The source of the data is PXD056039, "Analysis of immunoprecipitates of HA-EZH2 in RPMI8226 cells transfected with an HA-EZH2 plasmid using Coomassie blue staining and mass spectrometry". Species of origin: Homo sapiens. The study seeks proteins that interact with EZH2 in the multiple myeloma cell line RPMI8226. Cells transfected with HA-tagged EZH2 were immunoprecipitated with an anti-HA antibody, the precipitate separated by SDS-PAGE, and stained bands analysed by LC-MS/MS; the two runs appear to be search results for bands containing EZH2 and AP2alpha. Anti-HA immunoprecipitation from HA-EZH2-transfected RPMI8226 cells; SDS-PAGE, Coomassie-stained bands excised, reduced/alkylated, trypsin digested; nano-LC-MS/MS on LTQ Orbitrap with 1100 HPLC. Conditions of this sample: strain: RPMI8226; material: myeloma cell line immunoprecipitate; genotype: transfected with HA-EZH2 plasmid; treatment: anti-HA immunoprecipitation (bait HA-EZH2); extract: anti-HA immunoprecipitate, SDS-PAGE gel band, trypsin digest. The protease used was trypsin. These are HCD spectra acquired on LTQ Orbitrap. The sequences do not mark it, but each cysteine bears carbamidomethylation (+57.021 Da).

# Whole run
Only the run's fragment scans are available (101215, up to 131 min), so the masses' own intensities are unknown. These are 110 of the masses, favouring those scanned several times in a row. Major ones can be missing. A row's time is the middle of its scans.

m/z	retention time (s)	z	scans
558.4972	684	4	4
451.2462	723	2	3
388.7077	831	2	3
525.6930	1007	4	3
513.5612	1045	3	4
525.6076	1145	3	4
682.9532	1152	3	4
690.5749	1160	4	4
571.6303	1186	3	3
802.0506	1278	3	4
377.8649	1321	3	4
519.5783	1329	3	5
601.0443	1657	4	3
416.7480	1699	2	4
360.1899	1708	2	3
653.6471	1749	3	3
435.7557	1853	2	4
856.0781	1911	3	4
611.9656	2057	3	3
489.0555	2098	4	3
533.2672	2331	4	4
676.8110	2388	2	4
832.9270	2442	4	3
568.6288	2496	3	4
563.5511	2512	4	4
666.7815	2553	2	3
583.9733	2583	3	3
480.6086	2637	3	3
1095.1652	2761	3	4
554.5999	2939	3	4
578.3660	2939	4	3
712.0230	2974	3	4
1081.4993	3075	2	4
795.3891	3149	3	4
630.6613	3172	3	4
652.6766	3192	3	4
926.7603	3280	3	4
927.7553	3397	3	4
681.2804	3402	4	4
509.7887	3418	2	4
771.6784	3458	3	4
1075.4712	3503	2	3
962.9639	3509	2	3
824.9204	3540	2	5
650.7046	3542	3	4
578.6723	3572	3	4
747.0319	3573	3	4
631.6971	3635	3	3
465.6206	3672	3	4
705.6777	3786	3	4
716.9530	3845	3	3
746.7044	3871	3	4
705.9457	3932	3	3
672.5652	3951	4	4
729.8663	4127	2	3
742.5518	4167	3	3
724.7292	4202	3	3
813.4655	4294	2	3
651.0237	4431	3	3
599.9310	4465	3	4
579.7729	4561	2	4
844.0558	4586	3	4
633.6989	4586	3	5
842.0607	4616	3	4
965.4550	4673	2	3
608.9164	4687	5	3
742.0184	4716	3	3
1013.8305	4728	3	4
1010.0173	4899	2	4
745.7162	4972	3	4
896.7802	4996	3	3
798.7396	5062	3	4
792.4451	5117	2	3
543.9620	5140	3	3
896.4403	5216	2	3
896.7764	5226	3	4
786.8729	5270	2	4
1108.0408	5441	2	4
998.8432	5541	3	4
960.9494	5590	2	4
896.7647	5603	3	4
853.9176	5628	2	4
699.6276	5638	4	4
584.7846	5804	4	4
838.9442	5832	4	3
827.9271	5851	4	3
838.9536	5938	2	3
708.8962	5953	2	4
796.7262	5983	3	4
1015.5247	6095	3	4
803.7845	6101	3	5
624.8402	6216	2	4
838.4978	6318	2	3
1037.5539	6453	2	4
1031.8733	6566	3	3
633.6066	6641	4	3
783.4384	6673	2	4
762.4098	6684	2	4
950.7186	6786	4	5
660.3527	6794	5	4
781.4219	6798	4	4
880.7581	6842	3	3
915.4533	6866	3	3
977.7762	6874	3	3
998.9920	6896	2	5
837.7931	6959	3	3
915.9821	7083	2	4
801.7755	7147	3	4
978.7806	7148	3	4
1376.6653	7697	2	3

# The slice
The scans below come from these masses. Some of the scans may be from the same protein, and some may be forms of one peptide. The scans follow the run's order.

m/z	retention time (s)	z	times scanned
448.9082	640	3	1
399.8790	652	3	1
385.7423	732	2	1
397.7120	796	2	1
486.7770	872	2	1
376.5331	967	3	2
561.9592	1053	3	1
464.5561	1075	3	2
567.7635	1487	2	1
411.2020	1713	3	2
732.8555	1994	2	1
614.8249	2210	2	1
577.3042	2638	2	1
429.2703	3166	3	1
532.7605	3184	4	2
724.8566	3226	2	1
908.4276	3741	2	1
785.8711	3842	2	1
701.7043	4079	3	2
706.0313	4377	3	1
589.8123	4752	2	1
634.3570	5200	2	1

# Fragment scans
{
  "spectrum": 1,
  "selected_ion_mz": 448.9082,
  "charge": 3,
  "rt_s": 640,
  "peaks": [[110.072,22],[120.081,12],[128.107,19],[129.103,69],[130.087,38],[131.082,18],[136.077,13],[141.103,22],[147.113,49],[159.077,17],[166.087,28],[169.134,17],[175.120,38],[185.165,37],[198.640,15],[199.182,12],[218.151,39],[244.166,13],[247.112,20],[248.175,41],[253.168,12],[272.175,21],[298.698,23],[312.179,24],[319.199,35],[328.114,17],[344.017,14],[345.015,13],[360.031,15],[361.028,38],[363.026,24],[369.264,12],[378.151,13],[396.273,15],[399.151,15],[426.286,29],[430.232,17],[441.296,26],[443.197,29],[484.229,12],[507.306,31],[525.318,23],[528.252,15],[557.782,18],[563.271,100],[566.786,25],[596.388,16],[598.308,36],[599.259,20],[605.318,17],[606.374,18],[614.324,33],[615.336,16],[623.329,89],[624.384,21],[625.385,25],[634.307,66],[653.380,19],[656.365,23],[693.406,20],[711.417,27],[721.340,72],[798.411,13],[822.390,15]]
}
Ions assigned: y5 563.27, y12++ 623.33, y7 721.34, y1-H2O 129.10, y6 634.31, y1 147.11, y2 218.15, y1-NH3 130.09, a2 185.17, y3 319.20, y12-H2O++ 614.32, b4 426.29, b7 711.42, y11++ 566.79, b6 624.38, b7-H2O 693.41, int(SA-CO) 131.08, y11-H2O++ 557.78, b6-H2O 606.37, y4-H2O 430.23, int(SA) 159.08, a6 596.39, y8 822.39, b3 369.26, b5-H2O++ 253.17
Candidate peptides:
#1 VLRGPTSADETAK, probability 99%
Protein: tRNA (guanine(27)-N(2))-dimethyltransferase (TRMT1L, Q7Z2T5)

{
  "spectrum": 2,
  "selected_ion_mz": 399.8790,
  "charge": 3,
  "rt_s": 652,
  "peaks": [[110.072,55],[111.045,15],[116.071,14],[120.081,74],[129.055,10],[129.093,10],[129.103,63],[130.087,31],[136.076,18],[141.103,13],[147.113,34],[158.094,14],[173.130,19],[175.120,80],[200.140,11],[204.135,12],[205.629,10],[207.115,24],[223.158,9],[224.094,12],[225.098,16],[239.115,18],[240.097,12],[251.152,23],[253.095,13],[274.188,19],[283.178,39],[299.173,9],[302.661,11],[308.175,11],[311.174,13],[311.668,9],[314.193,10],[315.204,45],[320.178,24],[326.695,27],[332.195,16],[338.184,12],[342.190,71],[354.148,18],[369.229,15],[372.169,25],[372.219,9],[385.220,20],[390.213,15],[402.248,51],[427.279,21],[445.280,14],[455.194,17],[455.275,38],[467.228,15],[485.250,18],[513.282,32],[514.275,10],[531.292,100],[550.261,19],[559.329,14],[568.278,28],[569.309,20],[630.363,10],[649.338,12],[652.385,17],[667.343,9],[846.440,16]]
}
Ions assigned: y4 531.29, y1 175.12, immonium H 110.07, y3 402.25, y4-H2O 513.28, b5 568.28, y3-NH3 385.22, b5-H2O 550.26, y2 274.19, int(THDT) 455.19, y7 846.44, b4 467.23, y1-NH3 158.09, b6-H2O 649.34, y5 630.36, b6 667.34
Candidate peptides:
#1 LTHDTVEQVR, probability 99%
Protein: Molybdenum cofactor sulfurase (MOCOS, Q96EN8)

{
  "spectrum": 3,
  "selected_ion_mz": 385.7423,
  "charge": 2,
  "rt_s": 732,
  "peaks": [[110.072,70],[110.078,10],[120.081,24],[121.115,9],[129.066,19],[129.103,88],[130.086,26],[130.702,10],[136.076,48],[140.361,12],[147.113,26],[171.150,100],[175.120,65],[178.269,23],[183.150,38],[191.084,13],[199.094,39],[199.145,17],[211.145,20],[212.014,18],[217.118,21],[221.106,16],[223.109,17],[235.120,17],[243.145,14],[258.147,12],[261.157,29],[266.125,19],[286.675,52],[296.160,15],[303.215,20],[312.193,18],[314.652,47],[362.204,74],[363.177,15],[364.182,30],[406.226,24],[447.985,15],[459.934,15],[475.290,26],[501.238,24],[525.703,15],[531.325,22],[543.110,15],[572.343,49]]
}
Ions assigned: a2 171.15, y1-H2O 129.10, y3 362.20, y5++ 286.68, y5 572.34, y2 261.16, y4 475.29, y1 147.11, y1-NH3 130.09, int(PIT) 312.19, b2 199.15, y2-H2O 243.15
Candidate peptides:
#1 VVPITNK, probability 95%
Protein: BTB/POZ domain-containing protein KCTD3 (KCTD3, Q9Y597)

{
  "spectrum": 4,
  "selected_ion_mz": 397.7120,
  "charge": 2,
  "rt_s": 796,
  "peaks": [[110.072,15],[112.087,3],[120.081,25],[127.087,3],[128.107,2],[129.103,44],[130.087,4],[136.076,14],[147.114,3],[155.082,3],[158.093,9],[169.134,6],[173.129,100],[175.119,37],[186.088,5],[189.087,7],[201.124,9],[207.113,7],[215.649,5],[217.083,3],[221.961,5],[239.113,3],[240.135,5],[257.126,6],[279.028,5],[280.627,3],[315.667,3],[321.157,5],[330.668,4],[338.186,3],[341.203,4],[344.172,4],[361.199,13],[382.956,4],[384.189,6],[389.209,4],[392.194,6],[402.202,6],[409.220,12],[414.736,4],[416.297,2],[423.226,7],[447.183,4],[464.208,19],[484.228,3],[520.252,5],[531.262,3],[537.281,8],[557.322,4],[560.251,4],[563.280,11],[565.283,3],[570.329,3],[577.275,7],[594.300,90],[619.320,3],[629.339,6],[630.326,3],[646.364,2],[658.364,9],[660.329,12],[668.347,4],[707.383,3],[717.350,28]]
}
Ions assigned: a2 173.13, y5 594.30, y1 175.12, immonium Y 136.08, y3 409.22, y1-NH3 158.09, b2 201.12, y4 537.28, y5-NH3 577.28, y3-NH3 392.19, int(GQA) 257.13, b3-H2O 240.14, y4-NH3 520.25, y2-NH3 321.16, int(GQ) 186.09, y6 707.38, y2 338.19, immonium R-NH3 112.09
Candidate peptides:
#1 SLGQAYR, probability 98%
Protein: Tetratricopeptide repeat protein 13 (TTC13, Q8NBP0)

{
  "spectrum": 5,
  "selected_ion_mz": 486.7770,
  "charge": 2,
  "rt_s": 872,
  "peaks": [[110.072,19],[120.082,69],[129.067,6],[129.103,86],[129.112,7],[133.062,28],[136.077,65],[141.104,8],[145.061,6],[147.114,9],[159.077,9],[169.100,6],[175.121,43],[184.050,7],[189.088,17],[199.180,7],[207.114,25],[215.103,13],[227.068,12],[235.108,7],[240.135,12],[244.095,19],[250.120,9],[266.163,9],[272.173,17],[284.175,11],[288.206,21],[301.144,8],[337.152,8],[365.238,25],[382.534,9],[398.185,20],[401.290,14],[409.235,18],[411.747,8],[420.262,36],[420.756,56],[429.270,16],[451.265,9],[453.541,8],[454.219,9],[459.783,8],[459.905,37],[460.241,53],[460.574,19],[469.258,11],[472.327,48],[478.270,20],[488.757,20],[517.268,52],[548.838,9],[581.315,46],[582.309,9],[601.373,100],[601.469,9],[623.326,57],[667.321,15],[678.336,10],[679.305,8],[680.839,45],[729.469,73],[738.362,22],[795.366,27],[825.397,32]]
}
Ions assigned: y5 601.37, y6 729.47, y7-NH3++ 420.76, y4 472.33, y1 175.12, y7-H2O++ 420.26, y6++ 365.24, y2 288.21, precursor-NH3++ 478.27, b2 244.10, y7++ 429.27, y3 401.29, b2-NH3 227.07
Candidate peptides:
#1 DQKEALLR, probability 98%
Protein: Transducin beta-like protein 3 (TBL3, Q12788)

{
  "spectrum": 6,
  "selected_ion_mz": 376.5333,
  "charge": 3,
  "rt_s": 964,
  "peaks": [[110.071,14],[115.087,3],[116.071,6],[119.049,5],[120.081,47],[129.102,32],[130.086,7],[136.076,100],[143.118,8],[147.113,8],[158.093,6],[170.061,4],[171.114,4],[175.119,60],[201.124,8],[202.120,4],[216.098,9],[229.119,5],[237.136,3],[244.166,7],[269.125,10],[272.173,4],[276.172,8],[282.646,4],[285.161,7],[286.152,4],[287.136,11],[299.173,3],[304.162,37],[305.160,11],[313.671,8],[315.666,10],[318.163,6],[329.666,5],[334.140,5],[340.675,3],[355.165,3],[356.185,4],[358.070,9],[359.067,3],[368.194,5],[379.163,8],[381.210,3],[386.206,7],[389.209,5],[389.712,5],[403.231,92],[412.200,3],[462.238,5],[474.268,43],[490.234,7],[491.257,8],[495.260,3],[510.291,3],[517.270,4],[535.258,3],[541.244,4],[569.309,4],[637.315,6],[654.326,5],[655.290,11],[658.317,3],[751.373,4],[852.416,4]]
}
Ions assigned: immonium Y 136.08, y3 403.23, y1 175.12, immonium F 120.08, y4 474.27, y2 304.16, y2-NH3 287.14, int(TN) 216.10, int(VE-CO) 201.12, b4 491.26, int(AV-CO) 143.12, b2 276.17, int(TNY) 379.16, y3-NH3 386.21, y1-NH3 158.09, b5 654.33, int(VE) 229.12, y2-H2O 286.15, int(AV) 171.11, y6 751.37, y7 852.42, y3++ 202.12
Candidate peptides:
#1 FKTNYAVER, probability 98%
Protein: Transducin beta-like protein 3 (TBL3, Q12788)

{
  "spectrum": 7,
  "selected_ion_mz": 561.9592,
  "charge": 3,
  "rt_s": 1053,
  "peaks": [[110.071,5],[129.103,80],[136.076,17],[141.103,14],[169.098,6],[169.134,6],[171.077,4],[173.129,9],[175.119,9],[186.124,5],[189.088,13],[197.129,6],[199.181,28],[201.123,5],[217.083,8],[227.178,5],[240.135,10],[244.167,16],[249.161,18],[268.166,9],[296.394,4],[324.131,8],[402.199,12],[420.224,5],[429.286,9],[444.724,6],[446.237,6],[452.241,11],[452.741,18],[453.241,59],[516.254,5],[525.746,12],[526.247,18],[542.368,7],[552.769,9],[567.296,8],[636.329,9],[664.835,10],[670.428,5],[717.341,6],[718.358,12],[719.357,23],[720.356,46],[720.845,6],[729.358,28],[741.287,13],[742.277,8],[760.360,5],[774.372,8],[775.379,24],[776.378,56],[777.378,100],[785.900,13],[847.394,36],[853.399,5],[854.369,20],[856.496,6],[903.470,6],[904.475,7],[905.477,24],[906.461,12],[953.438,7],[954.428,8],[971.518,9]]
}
Ions assigned: y14-NH3++ 777.38, y1-H2O 129.10, y13-H2O++ 720.36, a2 199.18, y13++ 729.36, immonium Y 136.08, y2 244.17, y14++ 785.90, y12++ 664.84, y9 971.52, y4 429.29, y11++ 636.33, int(EGH) 324.13, y5 542.37, y8 856.50, y13-NH3++ 720.85, b2 227.18, y6 670.43, immonium H 110.07
Candidate peptides:
#1 IIEGHYN(deam)GEQLGKPK, probability 98%
Protein: Glycerol-3-phosphate acyltransferase 1, mitochondrial (GPAM, Q9HCL2)

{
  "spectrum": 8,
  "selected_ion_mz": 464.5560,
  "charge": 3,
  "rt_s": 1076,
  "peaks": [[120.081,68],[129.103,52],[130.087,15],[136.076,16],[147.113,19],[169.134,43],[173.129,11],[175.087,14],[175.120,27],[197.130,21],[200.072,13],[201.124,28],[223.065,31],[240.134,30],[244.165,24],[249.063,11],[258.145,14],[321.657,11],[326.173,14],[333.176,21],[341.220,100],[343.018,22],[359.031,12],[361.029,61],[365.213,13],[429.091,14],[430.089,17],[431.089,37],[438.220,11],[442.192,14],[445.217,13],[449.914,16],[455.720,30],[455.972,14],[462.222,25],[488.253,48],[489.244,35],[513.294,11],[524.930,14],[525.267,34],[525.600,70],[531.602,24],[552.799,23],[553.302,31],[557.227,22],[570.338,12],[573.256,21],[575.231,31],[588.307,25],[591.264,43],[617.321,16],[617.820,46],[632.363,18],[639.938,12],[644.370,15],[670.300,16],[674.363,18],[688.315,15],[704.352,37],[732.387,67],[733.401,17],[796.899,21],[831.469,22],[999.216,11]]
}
Ions assigned: y1-H2O 129.10, y5 591.26, y6 704.35, b5 575.23, b2-H2O 240.13, y4 462.22, b5-H2O 557.23, y3 333.18, y5-H2O 573.26, y1 147.11, b6-H2O 670.30, b6 688.32, y1-NH3 130.09, b4-H2O 442.19, b2 258.15
Candidate peptides:
#1 EKSDDILEEGEK, probability 99%
Protein: tRNA (guanine(27)-N(2))-dimethyltransferase (TRMT1L, Q7Z2T5)

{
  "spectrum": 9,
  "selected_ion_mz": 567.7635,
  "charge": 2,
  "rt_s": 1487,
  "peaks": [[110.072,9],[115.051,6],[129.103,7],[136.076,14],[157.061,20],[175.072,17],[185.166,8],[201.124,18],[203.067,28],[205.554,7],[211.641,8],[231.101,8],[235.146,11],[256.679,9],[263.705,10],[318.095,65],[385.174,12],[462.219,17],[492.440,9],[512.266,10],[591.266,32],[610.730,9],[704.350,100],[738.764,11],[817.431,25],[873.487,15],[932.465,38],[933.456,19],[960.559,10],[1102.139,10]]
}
Compared with scan 8, this peptide measures about 257.13 Da lighter. The peaks in common include scan 8's y4, y5 and y6. Moved by the same mass: scan 8's b5 to 318.10 (b3 here).
Ions assigned: y6 704.35, b3 318.10, y8 932.47, y5 591.27, b2 203.07, y7 817.43, y4 462.22, a2 175.07, y1-H2O 129.10
Candidate peptides:
#1 SDDILEEGEK, probability 99%
Protein: tRNA (guanine(27)-N(2))-dimethyltransferase (TRMT1L, Q7Z2T5)

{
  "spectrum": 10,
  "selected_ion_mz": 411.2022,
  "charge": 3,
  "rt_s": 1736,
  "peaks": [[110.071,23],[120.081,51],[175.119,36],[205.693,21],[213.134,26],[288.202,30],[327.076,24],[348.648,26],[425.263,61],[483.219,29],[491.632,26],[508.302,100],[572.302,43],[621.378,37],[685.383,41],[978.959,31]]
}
Ions assigned: y4-CH4SO 508.30, y3 425.26, y4 572.30, y5 685.38, y1 175.12, y2 288.20, b5-CH4SO 483.22, y3++ 213.13, immonium H 110.07
Candidate peptides:
#1 M(ox)DANVLM(ox)HLR, probability 99%
Protein: tRNA (guanine(27)-N(2))-dimethyltransferase (TRMT1L, Q7Z2T5)

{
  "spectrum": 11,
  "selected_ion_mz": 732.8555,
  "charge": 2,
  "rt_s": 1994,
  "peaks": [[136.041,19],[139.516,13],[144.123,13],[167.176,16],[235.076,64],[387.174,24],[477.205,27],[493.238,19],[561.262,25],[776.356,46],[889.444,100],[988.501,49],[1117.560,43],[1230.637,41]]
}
Ions assigned: y8 889.44, b2 235.08, y9 988.50, y7 776.36, y10 1117.56, y11 1230.64, b4 477.21, y5 561.26
Candidate peptides:
#1 SM(ox)IEVLNTDSSPR, probability 99%
Protein: Tetratricopeptide repeat protein 13 (TTC13, Q8NBP0)

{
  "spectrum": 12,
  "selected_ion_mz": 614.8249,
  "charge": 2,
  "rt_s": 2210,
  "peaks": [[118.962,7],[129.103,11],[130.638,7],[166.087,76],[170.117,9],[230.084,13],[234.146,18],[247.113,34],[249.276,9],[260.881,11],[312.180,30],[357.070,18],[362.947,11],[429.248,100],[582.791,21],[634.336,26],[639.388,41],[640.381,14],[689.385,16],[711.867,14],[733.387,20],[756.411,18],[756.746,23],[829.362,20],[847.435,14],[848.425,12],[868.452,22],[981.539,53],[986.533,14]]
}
Ions assigned: y4 429.25, y9 981.54, y6 639.39, b2 247.11, y8 868.45, y1-H2O 129.10
Candidate peptides:
#1 VM(ox)LNDPLPGQK as its M+1 isotope, probability 90%
Protein: Tetratricopeptide repeat protein 13 (TTC13, Q8NBP0)

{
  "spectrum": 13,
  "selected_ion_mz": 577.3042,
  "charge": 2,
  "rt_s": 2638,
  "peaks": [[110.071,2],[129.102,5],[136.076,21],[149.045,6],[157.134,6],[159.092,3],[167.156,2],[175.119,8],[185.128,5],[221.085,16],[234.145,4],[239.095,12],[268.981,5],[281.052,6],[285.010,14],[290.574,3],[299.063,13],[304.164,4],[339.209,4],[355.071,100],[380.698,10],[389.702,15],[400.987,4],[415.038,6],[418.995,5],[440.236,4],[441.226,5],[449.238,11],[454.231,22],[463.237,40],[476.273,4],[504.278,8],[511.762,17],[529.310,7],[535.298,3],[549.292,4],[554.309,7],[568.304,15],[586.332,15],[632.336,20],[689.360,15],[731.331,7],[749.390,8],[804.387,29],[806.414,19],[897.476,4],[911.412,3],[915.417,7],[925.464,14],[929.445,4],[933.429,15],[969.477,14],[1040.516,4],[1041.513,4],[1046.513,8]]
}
Ions assigned: immonium Y 136.08, y8 806.41, y6 586.33, precursor-H2O++ 568.30, y9 969.48, y1 175.12, y7 749.39, y5 529.31, a2 157.13, b2 185.13, y10 M+1 1041.51, y10 1040.52
Candidate peptides:
#1 LAYGYGPGSLR, probability 99%
Protein: Molybdenum cofactor sulfurase (MOCOS, Q96EN8)

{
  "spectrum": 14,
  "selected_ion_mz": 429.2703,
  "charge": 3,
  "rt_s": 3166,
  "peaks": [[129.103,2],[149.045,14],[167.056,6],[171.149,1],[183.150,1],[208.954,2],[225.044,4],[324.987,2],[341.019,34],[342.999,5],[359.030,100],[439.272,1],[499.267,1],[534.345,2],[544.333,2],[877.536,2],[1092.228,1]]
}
Ions assigned: y7 877.54, y9++ 544.33, y4 534.35, a2 171.15, y7++ 439.27
Candidate peptides:
#1 VVPITNKLFVR, probability 90%
Protein: BTB/POZ domain-containing protein KCTD3 (KCTD3, Q9Y597)

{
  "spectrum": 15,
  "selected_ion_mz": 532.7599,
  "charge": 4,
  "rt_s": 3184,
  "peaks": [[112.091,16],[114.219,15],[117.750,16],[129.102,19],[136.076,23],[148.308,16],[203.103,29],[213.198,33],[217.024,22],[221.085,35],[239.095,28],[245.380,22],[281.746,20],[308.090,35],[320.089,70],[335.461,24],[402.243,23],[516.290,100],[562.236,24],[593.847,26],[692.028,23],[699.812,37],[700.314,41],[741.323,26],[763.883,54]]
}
Ions assigned: y4 516.29, y12++ 763.88, b11++ M+1 700.31, b11++ 699.81, a2 203.10, b12-H2O++ 741.32, b9++ 562.24, immonium Y 136.08, y3 402.24
Candidate peptides:
#1 TESFHSYRDFQTINLNR, probability 90%
Protein: BTB/POZ domain-containing protein KCTD3 (KCTD3, Q9Y597)

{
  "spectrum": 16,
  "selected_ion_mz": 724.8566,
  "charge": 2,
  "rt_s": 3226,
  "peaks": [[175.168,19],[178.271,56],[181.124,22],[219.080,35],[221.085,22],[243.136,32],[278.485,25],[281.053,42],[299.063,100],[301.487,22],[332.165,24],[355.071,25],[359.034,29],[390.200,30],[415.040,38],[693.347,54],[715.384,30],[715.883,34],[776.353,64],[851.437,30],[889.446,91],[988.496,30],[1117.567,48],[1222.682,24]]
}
Relative to scan 11, this peptide measures about 16.00 Da lighter. Recurring here: that scan's y7, y8, y9 and y10. Shifted by that mass: that scan's b2 to 219.08.
Ions assigned: y8 889.45, y7 776.35, y10 1117.57, b2 219.08, y9 988.50, b3 332.17
Candidate peptides:
#1 SMIEVLNTDSSPR, probability 90%
Protein: Tetratricopeptide repeat protein 13 (TTC13, Q8NBP0)

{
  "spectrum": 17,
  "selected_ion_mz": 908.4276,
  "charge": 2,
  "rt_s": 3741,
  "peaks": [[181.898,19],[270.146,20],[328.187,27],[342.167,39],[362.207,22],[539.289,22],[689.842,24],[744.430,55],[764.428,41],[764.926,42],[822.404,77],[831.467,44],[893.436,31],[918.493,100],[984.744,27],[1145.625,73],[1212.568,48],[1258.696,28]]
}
Ions assigned: y8 822.40, y12 1212.57, y9 893.44, b3 328.19, int(TAP) 270.15
Candidate peptides:
#1 LVDFEAM(ox)TAPGSEAFSK, probability 90%
Protein: Tetratricopeptide repeat protein 13 (TTC13, Q8NBP0)

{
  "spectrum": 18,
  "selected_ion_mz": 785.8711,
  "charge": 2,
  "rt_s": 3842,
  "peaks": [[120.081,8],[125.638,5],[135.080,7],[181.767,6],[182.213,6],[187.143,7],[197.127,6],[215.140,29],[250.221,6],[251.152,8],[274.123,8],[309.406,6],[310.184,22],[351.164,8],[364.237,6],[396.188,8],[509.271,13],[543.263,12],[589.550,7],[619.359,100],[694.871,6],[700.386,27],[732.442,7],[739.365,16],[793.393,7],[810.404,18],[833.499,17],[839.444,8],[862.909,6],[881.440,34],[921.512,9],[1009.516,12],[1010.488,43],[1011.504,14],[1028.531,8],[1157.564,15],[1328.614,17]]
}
Ions assigned: y9 1010.49, y8 881.44, a2 215.14, y7 810.40, y12 1328.61, y6 739.37, y10 1157.56, y4 509.27, b5-H2O 543.26, immonium F 120.08, b4-H2O 396.19
Candidate peptides:
#1 ELGNFEAATESFQK, probability 99%
Protein: Tetratricopeptide repeat protein 13 (TTC13, Q8NBP0)

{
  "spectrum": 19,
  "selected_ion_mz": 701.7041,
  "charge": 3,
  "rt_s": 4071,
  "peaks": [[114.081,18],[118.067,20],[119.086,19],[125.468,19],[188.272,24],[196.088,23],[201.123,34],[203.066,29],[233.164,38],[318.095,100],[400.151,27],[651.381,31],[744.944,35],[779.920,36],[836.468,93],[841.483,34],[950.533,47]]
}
Ions assigned: b3 318.10, y15++ 836.47, y17++ 950.53, y14++ 779.92, int(VT) 201.12, b2 203.07
Candidate peptides:
#1 SDDILEEGEKNLGNIKVTK as its M+1 isotope, probability 60%
Protein: tRNA (guanine(27)-N(2))-dimethyltransferase (TRMT1L, Q7Z2T5), if the peptide is right

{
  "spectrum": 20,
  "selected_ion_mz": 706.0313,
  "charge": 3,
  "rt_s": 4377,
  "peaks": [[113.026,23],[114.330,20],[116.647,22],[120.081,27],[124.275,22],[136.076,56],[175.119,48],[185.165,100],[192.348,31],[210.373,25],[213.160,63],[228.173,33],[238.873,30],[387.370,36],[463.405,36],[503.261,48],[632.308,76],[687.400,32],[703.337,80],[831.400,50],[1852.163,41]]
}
Ions assigned: a2 185.17, y6 703.34, y5 632.31, b2 213.16, y7 831.40, y4 503.26, y1 175.12
Candidate peptides:
#1 VILWKDVTEAEQAEEQAR as its M+1 isotope, probability 90%
Protein: Transducin beta-like protein 3 (TBL3, Q12788)

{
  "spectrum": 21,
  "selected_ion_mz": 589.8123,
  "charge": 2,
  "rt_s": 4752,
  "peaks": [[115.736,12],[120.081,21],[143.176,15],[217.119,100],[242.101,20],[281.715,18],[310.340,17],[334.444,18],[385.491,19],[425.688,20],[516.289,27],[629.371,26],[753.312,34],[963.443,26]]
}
Ions assigned: y4 516.29, y5 629.37, immonium F 120.08
Candidate peptides:
#1 SSFDLLNLNR, probability 60%
Protein: Integrator complex subunit 6-like (INTS6L, Q5JSJ4), if the peptide is right

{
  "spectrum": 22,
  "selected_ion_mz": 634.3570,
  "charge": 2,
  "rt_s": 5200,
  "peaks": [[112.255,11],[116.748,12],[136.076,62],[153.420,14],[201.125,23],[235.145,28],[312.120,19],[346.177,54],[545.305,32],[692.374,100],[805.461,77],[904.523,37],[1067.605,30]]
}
Ions assigned: y5 692.37, y6 805.46, immonium Y 136.08, b3-H2O 346.18, y7 904.52, y4 545.31, y8 1067.61, b2 201.13
Candidate peptides:
#1 LSYVLFIQER, probability 99%
Protein: Glycerol-3-phosphate acyltransferase 1, mitochondrial (GPAM, Q9HCL2)

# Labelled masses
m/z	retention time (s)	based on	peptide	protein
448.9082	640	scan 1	VLRGPTSADETAK	TRMT1L
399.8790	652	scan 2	LTHDTVEQVR	MOCOS
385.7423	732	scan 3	VVPITNK	KCTD3
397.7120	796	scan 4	SLGQAYR	TTC13
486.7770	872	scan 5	DQKEALLR	TBL3
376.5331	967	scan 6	FKTNYAVER	TBL3
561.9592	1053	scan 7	IIEGHYN(deam)GEQLGKPK	GPAM
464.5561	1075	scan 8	EKSDDILEEGEK	TRMT1L
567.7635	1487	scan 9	SDDILEEGEK	TRMT1L
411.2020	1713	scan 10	M(ox)DANVLM(ox)HLR	TRMT1L
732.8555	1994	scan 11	SM(ox)IEVLNTDSSPR	TTC13
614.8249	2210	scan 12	VM(ox)LNDPLPGQK as its M+1 isotope	TTC13
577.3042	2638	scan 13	LAYGYGPGSLR	MOCOS
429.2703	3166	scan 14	VVPITNKLFVR	KCTD3
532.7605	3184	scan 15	TESFHSYRDFQTINLNR	KCTD3
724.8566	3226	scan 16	SMIEVLNTDSSPR	TTC13
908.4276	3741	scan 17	LVDFEAM(ox)TAPGSEAFSK	TTC13
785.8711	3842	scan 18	ELGNFEAATESFQK	TTC13
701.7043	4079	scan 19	SDDILEEGEKNLGNIKVTK as its M+1 isotope (uncertain)	TRMT1L, if the peptide is right
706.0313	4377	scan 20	VILWKDVTEAEQAEEQAR as its M+1 isotope	TBL3
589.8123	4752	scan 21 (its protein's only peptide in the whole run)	SSFDLLNLNR (uncertain)	INTS6L, if the peptide is right (rests on one peptide)
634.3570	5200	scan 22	LSYVLFIQER	GPAM

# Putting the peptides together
- Scans 1, 8, 9 and 10: 4 peptides of tRNA (guanine(27)-N(2))-dimethyltransferase (TRMT1L, Q7Z2T5). These scans cover residues 335-346, 356-365 and 468-480 of its 733 residues. Scan 19 may belong here too.
- Scans 2 and 13: 2 peptides of Molybdenum cofactor sulfurase (MOCOS, Q96EN8). These scans cover residues 26-36 and 89-98 of its 888 residues.
- Scans 3, 14 and 15: 3 peptides of BTB/POZ domain-containing protein KCTD3 (KCTD3, Q9Y597). These scans cover residues 504-514 and 662-678 of its 815 residues.
- Scans 4, 11, 12, 16, 17 and 18: 5 peptides of Tetratricopeptide repeat protein 13 (TTC13, Q8NBP0). These scans cover residues 322-342, 411-421, 797-813 and 843-855 of its 860 residues.
- Scans 5, 6 and 20: 3 peptides of Transducin beta-like protein 3 (TBL3, Q12788). These scans cover residues 11-19, 629-646 and 709-716 of its 808 residues.
- Scans 7 and 22: 2 peptides of Glycerol-3-phosphate acyltransferase 1, mitochondrial (GPAM, Q9HCL2). These scans cover residues 109-118 and 359-373 of its 828 residues.